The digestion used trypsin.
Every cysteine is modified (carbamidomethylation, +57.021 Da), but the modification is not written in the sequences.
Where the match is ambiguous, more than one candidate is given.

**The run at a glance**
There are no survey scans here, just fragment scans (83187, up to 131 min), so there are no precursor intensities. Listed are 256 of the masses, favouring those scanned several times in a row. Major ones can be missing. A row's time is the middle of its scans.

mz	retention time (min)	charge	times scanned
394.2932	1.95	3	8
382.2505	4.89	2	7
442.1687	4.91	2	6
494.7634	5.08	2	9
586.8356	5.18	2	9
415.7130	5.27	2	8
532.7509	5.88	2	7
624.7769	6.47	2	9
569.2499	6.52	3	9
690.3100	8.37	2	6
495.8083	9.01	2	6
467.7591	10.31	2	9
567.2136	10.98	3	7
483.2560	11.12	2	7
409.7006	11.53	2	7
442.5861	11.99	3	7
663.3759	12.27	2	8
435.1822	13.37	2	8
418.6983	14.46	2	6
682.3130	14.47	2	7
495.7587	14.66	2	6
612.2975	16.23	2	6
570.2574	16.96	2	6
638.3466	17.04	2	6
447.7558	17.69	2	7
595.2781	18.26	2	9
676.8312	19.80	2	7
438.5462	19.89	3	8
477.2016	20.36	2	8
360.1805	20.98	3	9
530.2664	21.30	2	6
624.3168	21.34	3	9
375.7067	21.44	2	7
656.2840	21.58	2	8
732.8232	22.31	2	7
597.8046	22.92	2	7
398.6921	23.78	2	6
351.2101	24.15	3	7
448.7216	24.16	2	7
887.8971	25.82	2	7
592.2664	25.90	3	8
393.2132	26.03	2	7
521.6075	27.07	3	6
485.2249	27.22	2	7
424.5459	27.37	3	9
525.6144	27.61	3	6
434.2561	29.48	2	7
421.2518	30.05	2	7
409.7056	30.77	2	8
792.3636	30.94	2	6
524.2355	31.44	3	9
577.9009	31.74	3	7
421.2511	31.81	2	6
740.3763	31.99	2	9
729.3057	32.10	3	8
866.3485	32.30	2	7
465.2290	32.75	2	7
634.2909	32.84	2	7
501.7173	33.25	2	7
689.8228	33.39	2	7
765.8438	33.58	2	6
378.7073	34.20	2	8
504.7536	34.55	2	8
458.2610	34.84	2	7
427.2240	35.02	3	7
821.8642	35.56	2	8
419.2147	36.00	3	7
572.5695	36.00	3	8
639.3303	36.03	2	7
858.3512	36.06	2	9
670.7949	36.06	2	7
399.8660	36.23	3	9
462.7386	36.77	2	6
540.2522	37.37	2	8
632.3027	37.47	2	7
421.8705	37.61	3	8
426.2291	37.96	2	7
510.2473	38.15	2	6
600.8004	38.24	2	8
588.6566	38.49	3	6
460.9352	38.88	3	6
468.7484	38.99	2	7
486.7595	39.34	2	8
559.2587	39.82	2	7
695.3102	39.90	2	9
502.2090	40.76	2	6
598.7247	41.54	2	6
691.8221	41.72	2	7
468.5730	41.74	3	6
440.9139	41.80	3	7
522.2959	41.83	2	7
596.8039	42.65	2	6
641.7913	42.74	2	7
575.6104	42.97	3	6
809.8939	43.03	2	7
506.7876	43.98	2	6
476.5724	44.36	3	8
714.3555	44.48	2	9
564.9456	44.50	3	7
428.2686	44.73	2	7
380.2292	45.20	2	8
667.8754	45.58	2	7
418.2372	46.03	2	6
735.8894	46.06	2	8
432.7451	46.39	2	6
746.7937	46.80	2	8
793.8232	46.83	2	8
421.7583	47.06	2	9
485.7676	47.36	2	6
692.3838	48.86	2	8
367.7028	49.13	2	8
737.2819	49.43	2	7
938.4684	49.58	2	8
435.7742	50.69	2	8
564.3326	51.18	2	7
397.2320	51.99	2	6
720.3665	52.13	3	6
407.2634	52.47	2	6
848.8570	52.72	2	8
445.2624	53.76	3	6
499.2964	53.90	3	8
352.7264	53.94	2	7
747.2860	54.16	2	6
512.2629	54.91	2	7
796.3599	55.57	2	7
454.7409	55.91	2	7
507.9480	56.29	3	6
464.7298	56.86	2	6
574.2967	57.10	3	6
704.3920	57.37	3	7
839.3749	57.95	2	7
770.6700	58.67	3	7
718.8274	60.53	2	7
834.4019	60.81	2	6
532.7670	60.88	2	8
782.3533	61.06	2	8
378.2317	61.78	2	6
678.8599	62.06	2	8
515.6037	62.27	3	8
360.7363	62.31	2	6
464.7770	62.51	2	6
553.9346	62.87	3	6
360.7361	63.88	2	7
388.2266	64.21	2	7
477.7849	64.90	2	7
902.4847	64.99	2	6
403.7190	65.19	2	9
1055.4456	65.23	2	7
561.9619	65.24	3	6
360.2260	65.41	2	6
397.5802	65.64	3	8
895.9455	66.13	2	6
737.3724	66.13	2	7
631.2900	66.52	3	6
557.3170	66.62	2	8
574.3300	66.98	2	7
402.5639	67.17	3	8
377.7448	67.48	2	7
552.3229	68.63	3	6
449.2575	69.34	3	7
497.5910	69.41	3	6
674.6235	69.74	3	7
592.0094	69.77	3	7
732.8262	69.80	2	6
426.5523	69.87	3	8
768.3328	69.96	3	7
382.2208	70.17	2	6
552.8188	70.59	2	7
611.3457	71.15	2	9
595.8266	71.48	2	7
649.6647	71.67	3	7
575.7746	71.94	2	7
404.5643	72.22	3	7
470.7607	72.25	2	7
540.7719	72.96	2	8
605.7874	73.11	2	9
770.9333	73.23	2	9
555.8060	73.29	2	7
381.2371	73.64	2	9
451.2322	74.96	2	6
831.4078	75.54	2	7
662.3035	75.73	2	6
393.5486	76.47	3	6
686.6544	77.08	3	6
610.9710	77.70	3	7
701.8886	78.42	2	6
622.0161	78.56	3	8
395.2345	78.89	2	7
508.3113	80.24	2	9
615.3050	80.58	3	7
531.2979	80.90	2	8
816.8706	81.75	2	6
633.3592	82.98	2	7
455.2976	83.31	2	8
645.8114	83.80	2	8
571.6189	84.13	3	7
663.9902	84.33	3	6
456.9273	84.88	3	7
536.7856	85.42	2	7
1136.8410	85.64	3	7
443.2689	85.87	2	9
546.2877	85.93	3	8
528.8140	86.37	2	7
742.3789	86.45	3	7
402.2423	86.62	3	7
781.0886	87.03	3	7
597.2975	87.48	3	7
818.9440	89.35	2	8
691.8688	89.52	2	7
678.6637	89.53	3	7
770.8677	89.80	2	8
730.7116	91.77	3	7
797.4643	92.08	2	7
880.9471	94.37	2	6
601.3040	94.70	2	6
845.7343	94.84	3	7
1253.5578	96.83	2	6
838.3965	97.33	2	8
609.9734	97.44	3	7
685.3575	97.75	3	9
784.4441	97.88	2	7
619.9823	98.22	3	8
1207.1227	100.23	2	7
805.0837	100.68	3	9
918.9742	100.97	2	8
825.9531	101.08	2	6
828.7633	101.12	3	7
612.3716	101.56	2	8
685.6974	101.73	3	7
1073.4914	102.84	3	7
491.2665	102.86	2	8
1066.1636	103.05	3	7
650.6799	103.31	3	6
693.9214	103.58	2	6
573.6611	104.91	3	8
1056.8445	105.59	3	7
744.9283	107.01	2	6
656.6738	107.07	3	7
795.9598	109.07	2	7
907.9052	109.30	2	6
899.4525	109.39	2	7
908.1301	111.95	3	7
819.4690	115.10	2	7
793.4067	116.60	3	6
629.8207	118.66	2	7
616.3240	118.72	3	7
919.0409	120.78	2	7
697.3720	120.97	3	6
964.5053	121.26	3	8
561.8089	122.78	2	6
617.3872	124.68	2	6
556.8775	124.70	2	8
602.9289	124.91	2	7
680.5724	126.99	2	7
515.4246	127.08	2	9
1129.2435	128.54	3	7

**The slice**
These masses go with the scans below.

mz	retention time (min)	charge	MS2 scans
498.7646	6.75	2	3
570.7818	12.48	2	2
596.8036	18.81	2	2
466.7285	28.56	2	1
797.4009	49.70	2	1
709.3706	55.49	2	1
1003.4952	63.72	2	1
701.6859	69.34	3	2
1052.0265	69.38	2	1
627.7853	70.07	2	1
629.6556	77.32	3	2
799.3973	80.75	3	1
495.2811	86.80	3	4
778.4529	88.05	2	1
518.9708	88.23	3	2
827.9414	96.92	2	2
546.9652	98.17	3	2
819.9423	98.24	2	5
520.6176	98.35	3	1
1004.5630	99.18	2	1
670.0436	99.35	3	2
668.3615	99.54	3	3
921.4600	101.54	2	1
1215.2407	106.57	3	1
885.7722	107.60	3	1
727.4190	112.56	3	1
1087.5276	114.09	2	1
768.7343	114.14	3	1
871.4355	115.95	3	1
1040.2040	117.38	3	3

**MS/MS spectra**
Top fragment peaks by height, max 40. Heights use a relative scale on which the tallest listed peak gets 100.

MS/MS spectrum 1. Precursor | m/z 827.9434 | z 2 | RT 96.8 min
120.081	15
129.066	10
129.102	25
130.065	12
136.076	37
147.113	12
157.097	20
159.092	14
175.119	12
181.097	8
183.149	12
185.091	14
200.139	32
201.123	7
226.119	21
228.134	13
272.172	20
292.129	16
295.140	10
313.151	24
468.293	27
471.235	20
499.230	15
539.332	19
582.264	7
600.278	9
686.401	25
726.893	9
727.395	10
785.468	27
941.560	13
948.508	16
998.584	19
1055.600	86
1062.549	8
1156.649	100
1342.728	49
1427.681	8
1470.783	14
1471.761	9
Fragment matches:
y1 175.119
y2 272.172
y4 468.293
y5 539.332
y6 686.401
y7 785.468
y9 941.560
y10 998.584
y11 1055.600
y12 1156.649
y13 1342.728
y14 1470.783
b2 185.091
b3 313.151
b4 499.230
b5 600.278
y14-H2O++ 726.893
b3-H2O 295.140
b5-H2O 582.264
a2 157.097
a4 471.235
immonium F 120.081
immonium W 159.092
y14-H2O++ isotope 727.395
Call: AP[Oxidation]QWTGGGVVFAPVPR (medium, 75%)

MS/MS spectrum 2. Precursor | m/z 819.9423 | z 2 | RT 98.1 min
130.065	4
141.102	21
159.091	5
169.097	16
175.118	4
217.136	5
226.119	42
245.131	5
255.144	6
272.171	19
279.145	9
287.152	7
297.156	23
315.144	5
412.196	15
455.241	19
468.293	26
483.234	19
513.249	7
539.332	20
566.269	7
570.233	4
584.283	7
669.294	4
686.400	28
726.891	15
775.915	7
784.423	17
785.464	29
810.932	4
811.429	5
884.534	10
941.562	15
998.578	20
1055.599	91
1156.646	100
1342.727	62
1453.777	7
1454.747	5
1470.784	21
Fragment matches:
y1 175.118
y2 272.171
y4 468.293
y5 539.332
y6 686.400
y7 785.464
y8 884.534
y9 941.562
y10 998.578
y11 1055.599
y12 1156.646
y13 1342.727
y14 1470.784
y15++ 784.423
b2 169.097
b3 297.156
b4 483.234
b5 584.283
y2-NH3 255.144
y14-H2O++ 726.891
y15-NH3++ 775.915
b3-H2O 279.145
b5-H2O 566.269
a2 141.102
a4 455.241
parent-H2O++ 810.932
parent-NH3++ 811.429
int(PQ) 226.119
int(QW-CO) 287.152
int(QW) 315.144
int(PQW) 412.196
int(PQWT) 513.249
immonium W 159.091
Call: APQWTGGGVVFAPVPR (high, 99%)

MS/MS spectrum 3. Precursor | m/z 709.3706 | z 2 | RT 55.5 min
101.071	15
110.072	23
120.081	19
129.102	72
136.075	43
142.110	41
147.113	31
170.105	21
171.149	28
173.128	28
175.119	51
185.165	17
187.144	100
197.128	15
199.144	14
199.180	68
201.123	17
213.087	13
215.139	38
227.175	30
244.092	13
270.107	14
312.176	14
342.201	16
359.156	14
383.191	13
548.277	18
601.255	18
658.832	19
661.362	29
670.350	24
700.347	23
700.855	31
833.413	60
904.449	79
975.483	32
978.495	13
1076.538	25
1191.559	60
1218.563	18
Fragment matches:
y1 175.119
y6 548.277
y7 661.362
y9 833.413
y10 904.449
y11 975.483
y12 1076.538
y13 1191.559
b2 227.175
b3 342.201
a2 199.180
parent-NH3++ 700.855
int(AGD) 244.092
int(DTAA) 359.156
Call: IIDTAAGDLGSSAAR (high, 99%)

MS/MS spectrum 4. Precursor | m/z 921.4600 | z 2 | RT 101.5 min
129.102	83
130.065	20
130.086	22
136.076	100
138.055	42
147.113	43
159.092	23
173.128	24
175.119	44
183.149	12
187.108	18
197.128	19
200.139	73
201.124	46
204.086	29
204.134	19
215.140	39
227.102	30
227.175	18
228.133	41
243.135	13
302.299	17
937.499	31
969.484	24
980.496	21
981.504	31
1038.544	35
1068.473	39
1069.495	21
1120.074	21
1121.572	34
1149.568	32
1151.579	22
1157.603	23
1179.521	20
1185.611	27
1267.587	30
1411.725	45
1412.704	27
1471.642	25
Fragment matches:
y1 175.119
y9 937.499
y10 1038.544
y11 1185.611
a2 201.124
immonium Y 136.076
Call: LDSNPEFTSSVIAAYAR at M+1 (fairly high, 85%)

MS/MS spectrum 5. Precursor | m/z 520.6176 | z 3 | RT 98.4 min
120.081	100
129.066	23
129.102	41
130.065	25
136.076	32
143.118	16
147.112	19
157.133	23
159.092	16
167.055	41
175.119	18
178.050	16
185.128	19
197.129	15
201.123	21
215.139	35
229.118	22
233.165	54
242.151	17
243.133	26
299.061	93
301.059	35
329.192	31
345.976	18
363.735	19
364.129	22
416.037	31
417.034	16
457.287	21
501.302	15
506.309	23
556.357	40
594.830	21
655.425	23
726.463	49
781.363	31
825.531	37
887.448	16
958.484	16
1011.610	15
Fragment matches:
y1 147.112
y4 501.302
y8 887.448
y9 958.484
y1-H2O 129.102
y4-H2O++ 242.151
a2 233.165
immonium F 120.081
Call: FLDLLAGVDDPEKK (medium, 75%)

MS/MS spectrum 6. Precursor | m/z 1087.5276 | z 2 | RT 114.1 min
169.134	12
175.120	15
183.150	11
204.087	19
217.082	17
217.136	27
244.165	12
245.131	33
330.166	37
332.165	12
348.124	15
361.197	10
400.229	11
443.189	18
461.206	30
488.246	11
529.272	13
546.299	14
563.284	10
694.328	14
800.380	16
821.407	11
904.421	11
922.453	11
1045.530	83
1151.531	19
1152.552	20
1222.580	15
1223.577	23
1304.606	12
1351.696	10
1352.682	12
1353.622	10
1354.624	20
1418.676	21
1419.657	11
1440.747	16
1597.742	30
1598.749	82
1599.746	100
Fragment matches:
y5 563.284
y6 694.328
y10 1151.531
y11 1222.580
y12 1353.622
y14 1597.742
b2 245.131
b3 332.165
b4 461.206
y8-NH3 904.421
b4-H2O 443.189
a2 217.136
int(SEL) 330.166
int(MSE) 348.124
y11 isotope 1223.577
y12 isotope 1354.624
y14 isotope 1598.749
y14 2nd isotope 1599.746
Call: LMSELPFMATENIMMDAVK at M+3 (high, 99%)

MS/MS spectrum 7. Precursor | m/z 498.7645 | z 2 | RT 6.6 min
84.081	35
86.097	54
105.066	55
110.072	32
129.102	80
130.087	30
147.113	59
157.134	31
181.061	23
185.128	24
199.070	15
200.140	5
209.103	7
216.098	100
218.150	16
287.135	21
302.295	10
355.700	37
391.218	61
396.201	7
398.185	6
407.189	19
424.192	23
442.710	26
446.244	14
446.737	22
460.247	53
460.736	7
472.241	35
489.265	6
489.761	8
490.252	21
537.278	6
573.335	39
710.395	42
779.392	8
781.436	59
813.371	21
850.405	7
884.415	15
Fragment matches:
y1 147.113
y2 218.150
y5 460.247
y6 573.335
y7 710.395
y7++ 355.700
y8 781.436
y8++ 391.218
b2 216.098
b3 287.135
b4 424.192
b5 537.278
y1-H2O 129.102
y1-NH3 130.087
y2-H2O 200.140
y9-NH3++ 446.737
b2-NH3 199.070
a4 396.201
parent-H2O++ 489.761
parent-NH3++ 490.252
int(AH) 209.103
immonium K-NH3 84.081
immonium L/I 86.097
immonium H 110.072
Call: SQAHINAGAK (high, 99%)

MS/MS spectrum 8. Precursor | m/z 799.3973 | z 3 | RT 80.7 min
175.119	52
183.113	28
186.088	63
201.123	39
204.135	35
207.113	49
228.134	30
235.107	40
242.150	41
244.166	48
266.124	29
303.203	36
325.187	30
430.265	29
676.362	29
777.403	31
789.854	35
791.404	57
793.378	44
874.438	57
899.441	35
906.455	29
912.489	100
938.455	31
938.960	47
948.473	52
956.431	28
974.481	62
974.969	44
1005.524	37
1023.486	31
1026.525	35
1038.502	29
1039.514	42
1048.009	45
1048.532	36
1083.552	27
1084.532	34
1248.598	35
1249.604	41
Fragment matches:
y2 244.166
y4 430.265
y8 906.455
y9 1005.524
b2 266.124
parent-NH3+++ 793.378
Call: HQGVNQEYPSHLVDFVDVSPK at M+1 (fairly high, 85%)

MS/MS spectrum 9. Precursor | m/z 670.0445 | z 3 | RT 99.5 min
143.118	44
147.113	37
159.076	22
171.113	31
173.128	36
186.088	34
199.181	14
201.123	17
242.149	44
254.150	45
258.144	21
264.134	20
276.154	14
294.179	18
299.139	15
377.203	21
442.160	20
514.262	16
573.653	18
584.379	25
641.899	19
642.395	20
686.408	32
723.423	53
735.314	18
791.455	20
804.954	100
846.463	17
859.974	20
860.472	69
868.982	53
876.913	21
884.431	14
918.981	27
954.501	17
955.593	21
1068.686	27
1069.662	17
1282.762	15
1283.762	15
Fragment matches:
y1 147.113
y2 276.154
y3 377.203
y6 686.408
y8 955.593
y9 1068.686
y10++ 584.379
y11 1282.762
y12++ 723.423
y13++ 804.954
y14++ 868.982
b2 159.076
y2-H2O 258.144
y14-H2O++ 859.974
y14-NH3++ 860.472
b3-H2O 254.150
int(SI-CO) 173.128
int(SI) 201.123
int(IQ) 242.149
int(YYD) 442.160
y11 isotope 1283.762
Call: ASIQYYDVIIRPVITEK (high, 99%)

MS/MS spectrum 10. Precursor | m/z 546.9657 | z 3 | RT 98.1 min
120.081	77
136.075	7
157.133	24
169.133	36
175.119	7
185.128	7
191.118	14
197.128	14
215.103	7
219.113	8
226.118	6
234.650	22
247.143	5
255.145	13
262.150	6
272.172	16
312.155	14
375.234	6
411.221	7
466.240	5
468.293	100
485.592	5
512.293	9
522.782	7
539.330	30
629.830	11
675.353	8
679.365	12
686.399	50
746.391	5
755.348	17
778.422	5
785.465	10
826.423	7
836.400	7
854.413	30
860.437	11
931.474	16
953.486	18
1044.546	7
The same neutral mass as scan 2, in a different charge state and at about the same time. Recurring here: that scan's y1, y2, y4, y5, y6 and y7.
Fragment matches:
y1 175.119
y2 272.172
y4 468.293
y4++ 234.650
y5 539.330
y6 686.399
y7 785.465
b8 755.348
b9 854.413
b10 953.486
y2-NH3 255.145
b9-H2O 836.400
a9 826.423
int(PV-CO) 169.133
int(FA-CO) 191.118
int(PV) 197.128
int(FA) 219.113
int(PQ) 226.118
int(VF) 247.143
immonium F 120.081
Call: APQWTGGGVVFAPVPR (fairly high, 90%)

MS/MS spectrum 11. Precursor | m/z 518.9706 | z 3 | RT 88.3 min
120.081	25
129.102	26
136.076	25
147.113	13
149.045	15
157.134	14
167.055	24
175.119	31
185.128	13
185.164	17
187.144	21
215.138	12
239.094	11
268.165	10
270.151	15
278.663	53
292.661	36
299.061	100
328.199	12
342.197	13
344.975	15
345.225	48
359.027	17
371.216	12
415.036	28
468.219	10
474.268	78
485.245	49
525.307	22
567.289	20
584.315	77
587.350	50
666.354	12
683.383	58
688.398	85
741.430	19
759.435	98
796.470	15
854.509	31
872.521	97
Fragment matches:
y1 175.119
y3 345.225
y4 474.268
y5 587.350
y6 688.398
y7 759.435
y8 872.521
b4 485.245
b5 584.315
b5++ 292.661
b6 683.383
b6++ 342.197
b7 796.470
y3-NH3 328.199
y7-H2O 741.430
y7-H2O++ 371.216
y8-H2O 854.509
b4-NH3 468.219
b5-NH3 567.289
b6-NH3 666.354
int(LA-CO) 157.134
int(LA) 185.128
int(TI-CO) 187.144
int(TI) 215.138
Call: NKQNVVLATIEGLR (high, 99%)

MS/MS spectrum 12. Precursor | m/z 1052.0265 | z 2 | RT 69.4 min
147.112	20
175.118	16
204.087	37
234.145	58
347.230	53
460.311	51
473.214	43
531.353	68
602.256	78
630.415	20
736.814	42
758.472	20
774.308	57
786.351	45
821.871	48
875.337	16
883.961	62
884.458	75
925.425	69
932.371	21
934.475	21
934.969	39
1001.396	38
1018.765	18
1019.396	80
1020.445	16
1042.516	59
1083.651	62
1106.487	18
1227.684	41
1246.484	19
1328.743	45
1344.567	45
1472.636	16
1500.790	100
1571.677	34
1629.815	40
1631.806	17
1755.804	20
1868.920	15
Fragment matches:
y1 147.112
y2 234.145
y3 347.230
y4 460.311
y5 531.353
y6 630.415
y7 758.472
y10 1083.651
y12 1227.684
y13 1328.743
y15 1500.790
y16 1629.815
y17++ 883.961
y18++ 934.475
b4 473.214
b5 602.256
b7 774.308
b8 875.337
b9 932.371
b10 1019.396
b13 1344.567
b14 1472.636
b14++ 736.814
b15 1571.677
b15++ 786.351
b16++ 821.871
b17 1755.804
b18 1868.920
b18++ 934.969
b10-H2O 1001.396
parent-H2O++ 1042.516
y17++ isotope 884.458
Call: YATHEGDTGSPEVQVALLSK at M+1 (high, 99%)

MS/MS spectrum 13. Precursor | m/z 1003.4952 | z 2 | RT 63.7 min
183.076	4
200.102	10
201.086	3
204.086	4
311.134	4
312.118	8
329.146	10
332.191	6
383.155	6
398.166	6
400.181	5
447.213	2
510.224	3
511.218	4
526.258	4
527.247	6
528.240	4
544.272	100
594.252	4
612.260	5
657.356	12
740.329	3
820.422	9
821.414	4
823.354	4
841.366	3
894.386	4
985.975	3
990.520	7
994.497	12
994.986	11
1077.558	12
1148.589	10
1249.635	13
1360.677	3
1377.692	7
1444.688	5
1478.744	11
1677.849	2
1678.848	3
Fragment matches:
y3 332.191
y4 447.213
y5 544.272
y6 657.356
y7 820.422
y9 990.520
y10 1077.558
y11 1148.589
y12 1249.635
y13 1377.692
y14 1478.744
y16 1677.849
b2 200.102
b3 329.146
b4 400.181
b5 528.240
y5-H2O 526.258
y5-NH3 527.247
y13-NH3 1360.677
b2-NH3 183.076
b3-H2O 311.134
b3-NH3 312.118
b4-NH3 383.155
b5-H2O 510.224
b5-NH3 511.218
b6-NH3 612.260
b7-NH3 740.329
b8-NH3 841.366
b14-H2O 1444.688
parent-H2O++ 994.497
parent-NH3++ 994.986
int(AE) 201.086
int(PDNA) 398.166
y16 isotope 1678.848
Call: QAEAQTQTASGLYIPDNAK (high, 99%)

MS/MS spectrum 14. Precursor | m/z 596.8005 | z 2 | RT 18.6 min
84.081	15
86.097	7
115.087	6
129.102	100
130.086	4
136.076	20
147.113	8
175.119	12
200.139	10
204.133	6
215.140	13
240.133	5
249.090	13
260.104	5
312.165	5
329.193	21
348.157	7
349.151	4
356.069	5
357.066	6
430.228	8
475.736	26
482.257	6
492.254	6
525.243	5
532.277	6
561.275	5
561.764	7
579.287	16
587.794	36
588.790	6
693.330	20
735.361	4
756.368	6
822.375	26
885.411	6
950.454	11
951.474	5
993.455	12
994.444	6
Fragment matches:
y1 175.119
y3 329.193
y4 492.254
y5 579.287
y6 693.330
y7 822.375
y8++ 475.736
y9++ 532.277
y3-NH3 312.165
y5-H2O 561.275
b4-H2O 482.257
a2 215.140
parent-H2O++ 587.794
int(SYP) 348.157
immonium K-NH3 84.081
immonium L/I 86.097
immonium Y 136.076
Call: ELKENSYPGR (high, 99%)

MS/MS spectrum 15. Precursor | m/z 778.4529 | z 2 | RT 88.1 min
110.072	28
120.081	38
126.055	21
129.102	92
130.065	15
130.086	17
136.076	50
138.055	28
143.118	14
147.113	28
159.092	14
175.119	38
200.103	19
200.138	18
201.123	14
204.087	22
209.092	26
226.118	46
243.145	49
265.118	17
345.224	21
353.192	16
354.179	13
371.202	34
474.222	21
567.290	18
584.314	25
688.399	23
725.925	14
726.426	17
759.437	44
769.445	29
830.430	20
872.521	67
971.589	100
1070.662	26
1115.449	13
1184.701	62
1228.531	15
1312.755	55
Fragment matches:
y1 175.119
y3 345.224
y6 688.399
y7 759.437
y8 872.521
y9 971.589
y10 1070.662
y11 1184.701
y12 1312.755
b2 243.145
b3 371.202
b5 584.314
b2-NH3 226.118
b3-H2O 353.192
b3-NH3 354.179
b5-NH3 567.290
parent-NH3++ 769.445
Call: NKQNVVLATIEGLR at M+1 (high, 99%)

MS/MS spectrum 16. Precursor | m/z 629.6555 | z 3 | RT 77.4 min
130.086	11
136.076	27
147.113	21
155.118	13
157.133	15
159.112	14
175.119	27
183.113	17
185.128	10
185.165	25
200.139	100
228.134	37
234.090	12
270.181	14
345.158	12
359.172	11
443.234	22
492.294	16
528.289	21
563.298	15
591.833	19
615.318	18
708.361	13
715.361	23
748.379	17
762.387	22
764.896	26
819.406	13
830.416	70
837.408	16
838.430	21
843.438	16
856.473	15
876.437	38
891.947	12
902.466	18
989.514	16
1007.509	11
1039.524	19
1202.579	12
Fragment matches:
y1 175.119
y4 443.234
y8 856.473
y12++ 591.833
b15-NH3++ 762.387
a2 234.090
Call: CTEEALAAAIDVAKPGNR at M+1 (low, 60%)

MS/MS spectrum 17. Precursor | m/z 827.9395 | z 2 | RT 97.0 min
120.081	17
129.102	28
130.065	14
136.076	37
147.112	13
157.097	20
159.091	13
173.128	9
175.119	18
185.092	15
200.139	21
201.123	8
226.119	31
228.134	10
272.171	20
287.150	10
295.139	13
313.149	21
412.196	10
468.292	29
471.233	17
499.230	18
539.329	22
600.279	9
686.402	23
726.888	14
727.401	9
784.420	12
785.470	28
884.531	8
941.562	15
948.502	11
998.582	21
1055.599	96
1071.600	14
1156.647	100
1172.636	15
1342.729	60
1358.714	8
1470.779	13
Against scan 10, this peptide measures about 15.99 Da heavier. Shared peaks include scan 10's y1, y2, y4, y5, y6 and y7.
Fragment matches:
y1 175.119
y2 272.171
y4 468.292
y5 539.329
y6 686.402
y7 785.470
y8 884.531
y9 941.562
y10 998.582
y11 1055.599
y12 1156.647
y13 1342.729
y14 1470.779
b2 185.092
b3 313.149
b4 499.230
b5 600.279
y14-H2O++ 726.888
b3-H2O 295.139
a2 157.097
a4 471.233
immonium F 120.081
immonium W 159.091
Call: AP[Oxidation]QWTGGGVVFAPVPR (medium, 65%)

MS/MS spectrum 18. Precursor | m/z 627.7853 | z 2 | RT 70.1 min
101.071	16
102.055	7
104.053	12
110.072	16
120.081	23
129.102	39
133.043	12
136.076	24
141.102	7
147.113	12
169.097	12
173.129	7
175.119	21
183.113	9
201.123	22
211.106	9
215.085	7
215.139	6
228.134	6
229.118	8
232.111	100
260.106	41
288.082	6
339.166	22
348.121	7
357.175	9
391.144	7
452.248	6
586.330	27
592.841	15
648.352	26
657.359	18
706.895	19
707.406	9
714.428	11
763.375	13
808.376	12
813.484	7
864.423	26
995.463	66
Fragment matches:
y1 175.119
y5 648.352
y6 763.375
y7 864.423
y8 995.463
b2 260.106
b3 391.144
a1 133.043
a2 232.111
int(SL-CO) 173.129
int(SL-H2O) 183.113
int(SL) 201.123
int(MTD) 348.121
immonium M 104.053
Call: CVMTDSLCIR (high, 99%)

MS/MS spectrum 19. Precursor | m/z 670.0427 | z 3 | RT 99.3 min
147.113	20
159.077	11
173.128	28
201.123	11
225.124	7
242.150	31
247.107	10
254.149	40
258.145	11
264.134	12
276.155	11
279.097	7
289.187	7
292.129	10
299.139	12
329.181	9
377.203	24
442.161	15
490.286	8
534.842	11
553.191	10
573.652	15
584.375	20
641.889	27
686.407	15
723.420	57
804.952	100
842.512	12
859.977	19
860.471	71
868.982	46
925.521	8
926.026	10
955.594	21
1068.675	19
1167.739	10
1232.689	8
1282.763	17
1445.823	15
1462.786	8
The same precursor as scan 9 and at about the same time. Recurring here: scan 9's y6, y8, y9, y10++, y11, y12++, y13++ and y14++.
Fragment matches:
y1 147.113
y2 276.155
y3 377.203
y4 490.286
y6 686.407
y7 842.512
y8 955.594
y9 1068.675
y9++ 534.842
y10 1167.739
y10++ 584.375
y11 1282.763
y11++ 641.889
y12 1445.823
y12++ 723.420
y13++ 804.952
y14++ 868.982
y15++ 925.521
b2 159.077
y2-H2O 258.145
y14-H2O++ 859.977
y14-NH3++ 860.471
b3-H2O 254.149
int(SI-CO) 173.128
int(SI) 201.123
int(IQ) 242.150
int(QY-CO) 264.134
int(YD) 279.097
int(QY) 292.129
int(SIQ) 329.181
int(YYD) 442.161
y15++ isotope 926.026
Call: ASIQYYDVIIRPVITEK (high, 99%)

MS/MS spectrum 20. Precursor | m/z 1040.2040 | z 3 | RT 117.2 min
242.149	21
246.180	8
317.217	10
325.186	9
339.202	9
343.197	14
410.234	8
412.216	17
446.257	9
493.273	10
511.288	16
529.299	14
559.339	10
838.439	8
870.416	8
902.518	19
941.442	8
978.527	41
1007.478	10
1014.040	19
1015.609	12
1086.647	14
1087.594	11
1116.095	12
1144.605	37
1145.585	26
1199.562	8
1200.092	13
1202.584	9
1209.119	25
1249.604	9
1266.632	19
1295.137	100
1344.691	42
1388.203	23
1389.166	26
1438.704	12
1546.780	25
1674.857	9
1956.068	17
Fragment matches:
y2 246.180
y3 317.217
y4 446.257
y5 559.339
y8 902.518
y9 1015.609
y10 1086.647
y14 1546.780
y15 1674.857
y18 1956.068
y18++ 978.527
y19++ 1014.040
y20++ 1087.594
y21++ 1116.095
y22++ 1144.605
y23++ 1209.119
y24++ 1266.632
y25++ 1295.137
y26++ 1344.691
y27++ 1388.203
y28++ 1438.704
b3 242.149
b4 343.197
b6 529.299
b4-H2O 325.186
b5-H2O 412.216
b6-H2O 511.288
b21-H2O++ 1007.478
Call: GLATSVGDEGGFAPALKSDEEAIETILEAVK at M+1 (high, 99%)

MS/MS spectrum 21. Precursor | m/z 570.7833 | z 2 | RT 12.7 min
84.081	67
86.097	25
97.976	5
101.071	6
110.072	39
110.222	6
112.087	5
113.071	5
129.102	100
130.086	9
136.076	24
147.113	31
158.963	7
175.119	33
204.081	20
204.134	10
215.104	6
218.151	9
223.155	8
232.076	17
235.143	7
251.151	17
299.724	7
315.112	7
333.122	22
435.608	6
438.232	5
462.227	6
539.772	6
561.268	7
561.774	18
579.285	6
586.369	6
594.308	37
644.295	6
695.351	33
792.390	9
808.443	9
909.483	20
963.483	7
Fragment matches:
y1 175.119
y5 594.308
y6 695.351
y7 808.443
y8 909.483
b2 232.076
b3 333.122
b6 644.295
y9-NH3 963.483
b3-H2O 315.112
a2 204.081
parent-H2O++ 561.774
immonium L/I 86.097
immonium H 110.072
immonium R-NH3 112.087
Call: CATITPNHAR (fairly high, 95%)

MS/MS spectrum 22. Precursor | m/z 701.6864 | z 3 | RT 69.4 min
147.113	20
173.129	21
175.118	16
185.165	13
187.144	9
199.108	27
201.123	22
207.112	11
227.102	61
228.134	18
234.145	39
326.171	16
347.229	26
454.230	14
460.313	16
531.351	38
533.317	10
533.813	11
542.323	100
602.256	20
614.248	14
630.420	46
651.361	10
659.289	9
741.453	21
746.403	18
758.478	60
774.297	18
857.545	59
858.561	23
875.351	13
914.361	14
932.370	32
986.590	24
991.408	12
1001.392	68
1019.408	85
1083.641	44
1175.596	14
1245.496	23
Fragment matches:
y1 147.113
y2 234.145
y3 347.229
y4 460.313
y5 531.351
y6 630.420
y7 758.478
y8 857.545
y9 986.590
y10 1083.641
y10++ 542.323
b5 602.256
b7 774.297
b8 875.351
b9 932.370
b10 1019.408
b12 1245.496
y7-NH3 741.453
y10-H2O++ 533.317
y10-NH3++ 533.813
b9-H2O 914.361
b10-H2O 1001.392
b12-H2O++ 614.248
a2 207.112
a10 991.408
int(LS-CO) 173.129
int(PE-CO) 199.108
int(LS) 201.123
int(PE) 227.102
int(VQ) 228.134
int(PEV) 326.171
int(PEVQ) 454.230
Call: YATHEGDTGSPEVQVALLSK at M+1 (high, 99%)

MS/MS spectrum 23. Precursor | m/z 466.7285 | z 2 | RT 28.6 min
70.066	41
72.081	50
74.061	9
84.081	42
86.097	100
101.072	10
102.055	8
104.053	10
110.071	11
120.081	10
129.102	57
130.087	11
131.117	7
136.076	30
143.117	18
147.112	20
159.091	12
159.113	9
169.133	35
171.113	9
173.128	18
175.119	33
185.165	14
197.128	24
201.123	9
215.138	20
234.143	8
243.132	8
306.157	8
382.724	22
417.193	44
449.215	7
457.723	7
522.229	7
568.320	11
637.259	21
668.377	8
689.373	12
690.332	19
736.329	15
Fragment matches: no ion series assigned
Call: no reliable match

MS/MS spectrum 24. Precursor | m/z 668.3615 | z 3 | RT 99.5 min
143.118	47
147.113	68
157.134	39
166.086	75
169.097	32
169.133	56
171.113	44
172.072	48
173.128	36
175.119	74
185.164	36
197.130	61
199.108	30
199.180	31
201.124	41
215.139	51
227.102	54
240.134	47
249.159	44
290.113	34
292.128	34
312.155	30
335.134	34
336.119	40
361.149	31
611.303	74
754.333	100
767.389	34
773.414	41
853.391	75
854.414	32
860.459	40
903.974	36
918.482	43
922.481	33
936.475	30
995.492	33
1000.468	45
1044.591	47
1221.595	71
Fragment matches:
y1 175.119
y6 773.414
y15++ 936.475
b2-H2O 240.134
Call: KEEILDKEIEDLIQER at M+3 (low, 50%)

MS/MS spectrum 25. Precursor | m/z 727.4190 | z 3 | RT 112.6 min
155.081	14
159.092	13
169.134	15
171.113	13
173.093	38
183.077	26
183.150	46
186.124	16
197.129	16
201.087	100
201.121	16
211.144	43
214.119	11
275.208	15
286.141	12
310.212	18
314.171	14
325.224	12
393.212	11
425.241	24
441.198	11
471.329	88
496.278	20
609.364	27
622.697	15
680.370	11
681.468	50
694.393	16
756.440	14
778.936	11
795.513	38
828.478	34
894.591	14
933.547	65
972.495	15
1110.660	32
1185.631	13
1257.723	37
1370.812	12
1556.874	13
Fragment matches:
y2 275.208
y4 471.329
y6 681.468
y7 795.513
y8 894.591
y10 1110.660
y11 1257.723
y12 1370.812
y14 1556.874
y14++ 778.936
y15++ 828.478
y17++ 933.547
y17+++ 622.697
b2 201.087
b3 314.171
b2-H2O 183.077
b4-H2O 393.212
a2 173.093
int(PV-CO) 169.134
int(LP-CO) 183.150
int(VN-CO) 186.124
int(PV) 197.129
int(LP) 211.144
int(VN) 214.119
int(VDA) 286.141
int(PLV) 310.212
int(PVK) 325.224
int(PLVD) 425.241
int(PLVDA) 496.278
int(PLVDAL) 609.364
Call: EALPLVDALFSEVNPIPVKK at M+1 (high, 99%)

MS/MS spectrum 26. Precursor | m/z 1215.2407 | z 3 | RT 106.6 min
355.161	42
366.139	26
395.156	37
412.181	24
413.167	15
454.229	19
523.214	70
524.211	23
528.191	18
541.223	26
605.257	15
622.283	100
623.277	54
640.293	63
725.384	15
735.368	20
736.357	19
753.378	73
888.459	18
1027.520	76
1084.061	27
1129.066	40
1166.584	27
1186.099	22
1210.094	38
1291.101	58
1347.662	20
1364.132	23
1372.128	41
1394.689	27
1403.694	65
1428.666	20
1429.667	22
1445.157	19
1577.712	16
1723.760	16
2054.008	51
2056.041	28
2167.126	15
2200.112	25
Fragment matches:
y19 2167.126
y19++ 1084.061
b15 1723.760
Call: VFRSDDDATHSPM[Oxidation]FTQMEGLVVDKGITLCDLK at M+2 (very low, 20%); VFRSDDDATHSPM[Oxidation]FTQ[Deamidated]MEGLVVDKGITLCDLK at M+1 (very low, 5%)
The 1 Da shift has two readings: isotope or deamidation.

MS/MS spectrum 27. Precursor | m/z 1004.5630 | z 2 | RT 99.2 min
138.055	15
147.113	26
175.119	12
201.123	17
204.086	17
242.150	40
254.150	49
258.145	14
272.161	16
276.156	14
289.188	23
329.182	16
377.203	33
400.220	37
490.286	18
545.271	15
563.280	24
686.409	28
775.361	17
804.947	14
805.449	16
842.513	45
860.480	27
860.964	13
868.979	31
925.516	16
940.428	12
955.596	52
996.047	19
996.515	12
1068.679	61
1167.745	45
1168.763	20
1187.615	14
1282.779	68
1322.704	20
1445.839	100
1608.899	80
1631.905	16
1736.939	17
The same neutral mass as scan 9, in a different charge state and at about the same time. Shared peaks include scan 9's y2, y3, y6, y8, y9, y11, y13++ and y14++.
Fragment matches:
y1 147.113
y2 276.156
y3 377.203
y4 490.286
y6 686.409
y7 842.513
y8 955.596
y9 1068.679
y10 1167.745
y11 1282.779
y12 1445.839
y13 1608.899
y13++ 804.947
y14 1736.939
y14++ 868.979
y15++ 925.516
b3 272.161
b4 400.220
b5 563.280
b8 940.428
b11 1322.704
b14 1631.905
y2-H2O 258.145
y14-NH3++ 860.480
b3-H2O 254.150
b5-H2O 545.271
parent-NH3++ 996.047
int(SI) 201.123
int(IQ) 242.150
int(SIQ) 329.182
y13++ isotope 805.449
Call: ASIQYYDVIIRPVITEK (high, 99%)

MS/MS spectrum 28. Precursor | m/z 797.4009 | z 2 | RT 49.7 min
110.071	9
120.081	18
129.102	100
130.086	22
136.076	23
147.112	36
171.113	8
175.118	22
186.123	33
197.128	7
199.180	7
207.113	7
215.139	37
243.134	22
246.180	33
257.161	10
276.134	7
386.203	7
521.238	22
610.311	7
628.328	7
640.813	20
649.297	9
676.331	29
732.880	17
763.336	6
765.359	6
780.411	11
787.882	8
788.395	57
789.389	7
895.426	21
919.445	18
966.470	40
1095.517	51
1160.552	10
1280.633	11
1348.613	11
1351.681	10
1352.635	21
Fragment matches:
y1 147.112
y2 246.180
y4 521.238
y5 649.297
y7 895.426
y8 966.470
y9 1095.517
y11 1280.633
y11++ 640.813
y12 1351.681
y12++ 676.331
y13++ 732.880
b2 243.134
b6 628.328
b12 1348.613
y1-H2O 129.102
y1-NH3 130.086
b6-H2O 610.311
b8-H2O 780.411
a2 215.139
parent-H2O++ 788.395
int(AV) 171.113
int(GK) 186.123
int(AGK) 257.161
int(FQ) 276.134
int(AGKE) 386.203
immonium F 120.081
Call: ELAGKEAVFQCDVK (high, 99%)

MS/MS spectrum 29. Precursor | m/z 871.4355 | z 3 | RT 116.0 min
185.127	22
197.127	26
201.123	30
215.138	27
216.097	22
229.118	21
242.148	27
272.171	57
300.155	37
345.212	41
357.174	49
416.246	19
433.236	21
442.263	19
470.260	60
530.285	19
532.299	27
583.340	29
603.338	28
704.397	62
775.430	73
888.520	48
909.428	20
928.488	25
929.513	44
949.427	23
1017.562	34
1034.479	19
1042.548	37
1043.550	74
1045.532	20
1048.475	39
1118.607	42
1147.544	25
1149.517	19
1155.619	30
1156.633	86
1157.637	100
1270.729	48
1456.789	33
Fragment matches:
y4 433.236
y5 532.299
y6 603.338
y7 704.397
y8 775.430
y9 888.520
y10 1017.562
y11 1118.607
b3 300.155
b8 949.427
b9 1048.475
b10 1147.544
Call: LGEYLDEEVVTNMTEIATAVNATK at M+1 (high, 98%)

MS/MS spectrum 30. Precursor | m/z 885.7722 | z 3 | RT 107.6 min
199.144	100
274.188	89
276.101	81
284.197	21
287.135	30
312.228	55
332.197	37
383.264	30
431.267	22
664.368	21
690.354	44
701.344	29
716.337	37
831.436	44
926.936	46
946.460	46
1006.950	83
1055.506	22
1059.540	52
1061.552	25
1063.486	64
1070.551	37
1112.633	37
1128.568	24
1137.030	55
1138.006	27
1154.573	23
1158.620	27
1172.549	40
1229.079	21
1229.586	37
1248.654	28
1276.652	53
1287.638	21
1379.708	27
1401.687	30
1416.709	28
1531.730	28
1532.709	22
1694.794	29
Fragment matches:
y2 274.188
y7 831.436
y8 946.460
y9 1059.540
y10 1158.620
y11 1287.638
y12 1416.709
y13 1531.730
y14 1694.794
y16++ 926.936
y17++ 1006.950
y18++ 1063.486
y19++ 1137.030
y20++ 1172.549
y21++ 1229.079
b2 199.144
b3 312.228
b4 383.264
int(VLA) 284.197
int(LAF) 332.197
int(VLAF) 431.267
y21++ isotope 1229.586
Call: VVLAFLCSAYDEEVLDAEKNDVR (high, 99%)

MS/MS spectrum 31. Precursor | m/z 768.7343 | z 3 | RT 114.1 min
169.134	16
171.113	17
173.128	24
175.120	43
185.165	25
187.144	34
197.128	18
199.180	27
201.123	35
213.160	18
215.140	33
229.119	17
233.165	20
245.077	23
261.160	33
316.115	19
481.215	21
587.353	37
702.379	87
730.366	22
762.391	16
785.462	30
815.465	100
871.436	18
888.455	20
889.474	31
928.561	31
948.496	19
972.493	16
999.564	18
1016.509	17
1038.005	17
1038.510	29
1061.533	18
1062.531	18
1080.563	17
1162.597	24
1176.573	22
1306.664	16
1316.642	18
Fragment matches:
y1 175.120
y5 587.353
y6 702.379
y7 815.465
y8 928.561
y9 999.564
b8 889.474
b10 1061.533
b11 1176.573
b9-H2O 972.493
int(ADE) 316.115
b10 isotope 1062.531
Call: YPLISDSLTADEAILDAELVR (fairly high, 90%)

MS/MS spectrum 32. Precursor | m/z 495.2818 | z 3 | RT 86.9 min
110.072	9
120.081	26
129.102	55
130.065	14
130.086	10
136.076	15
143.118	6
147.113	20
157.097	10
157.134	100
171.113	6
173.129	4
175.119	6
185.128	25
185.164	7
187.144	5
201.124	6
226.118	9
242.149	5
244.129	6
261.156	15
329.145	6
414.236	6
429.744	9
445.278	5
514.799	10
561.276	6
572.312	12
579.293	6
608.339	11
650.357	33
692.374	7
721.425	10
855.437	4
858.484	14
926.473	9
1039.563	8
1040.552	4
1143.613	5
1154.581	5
Fragment matches:
y1 147.113
y2 261.156
y4 445.278
y5 608.339
y6 721.425
y7 858.484
y7++ 429.744
y9++ 514.799
y10 1143.613
y10++ 572.312
y12++ 650.357
b2 185.128
b3 242.149
b10 1039.563
y1-H2O 129.102
y1-NH3 130.086
y2-NH3 244.129
a2 157.134
int(LG-CO) 143.118
int(GV) 157.097
int(LG) 171.113
int(GVDG) 329.145
immonium H 110.072
immonium Y 136.076
Call: ALGVDGIHLYALNK (high, 99%)

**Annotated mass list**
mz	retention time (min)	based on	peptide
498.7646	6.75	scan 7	SQAHINAGAK
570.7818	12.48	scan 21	CATITPNHAR
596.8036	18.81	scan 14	ELKENSYPGR
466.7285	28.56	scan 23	not assigned
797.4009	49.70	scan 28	ELAGKEAVFQCDVK
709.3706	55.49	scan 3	IIDTAAGDLGSSAAR
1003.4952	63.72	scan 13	QAEAQTQTASGLYIPDNAK
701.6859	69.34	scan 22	YATHEGDTGSPEVQVALLSK at M+1
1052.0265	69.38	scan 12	YATHEGDTGSPEVQVALLSK at M+1
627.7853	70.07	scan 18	CVMTDSLCIR
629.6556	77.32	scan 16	CTEEALAAAIDVAKPGNR at M+1 (uncertain)
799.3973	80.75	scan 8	HQGVNQEYPSHLVDFVDVSPK at M+1
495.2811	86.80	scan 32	ALGVDGIHLYALNK
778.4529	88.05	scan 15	NKQNVVLATIEGLR at M+1
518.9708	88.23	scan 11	NKQNVVLATIEGLR
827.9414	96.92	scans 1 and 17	AP[Oxidation]QWTGGGVVFAPVPR (uncertain)
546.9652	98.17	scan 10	APQWTGGGVVFAPVPR
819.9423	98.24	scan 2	APQWTGGGVVFAPVPR
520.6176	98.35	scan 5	FLDLLAGVDDPEKK (uncertain)
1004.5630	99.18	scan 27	ASIQYYDVIIRPVITEK
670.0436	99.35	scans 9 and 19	ASIQYYDVIIRPVITEK
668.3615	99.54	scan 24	KEEILDKEIEDLIQER at M+3 (uncertain)
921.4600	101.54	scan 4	LDSNPEFTSSVIAAYAR at M+1
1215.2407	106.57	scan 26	VFRSDDDATHSPM[Oxidation]FTQMEGLVVDKGITLCDLK at M+2 (only a guess)
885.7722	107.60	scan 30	VVLAFLCSAYDEEVLDAEKNDVR
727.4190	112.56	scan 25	EALPLVDALFSEVNPIPVKK at M+1
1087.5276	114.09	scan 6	LMSELPFMATENIMMDAVK at M+3
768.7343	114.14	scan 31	YPLISDSLTADEAILDAELVR
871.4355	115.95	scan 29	LGEYLDEEVVTNMTEIATAVNATK at M+1
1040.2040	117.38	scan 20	GLATSVGDEGGFAPALKSDEEAIETILEAVK at M+1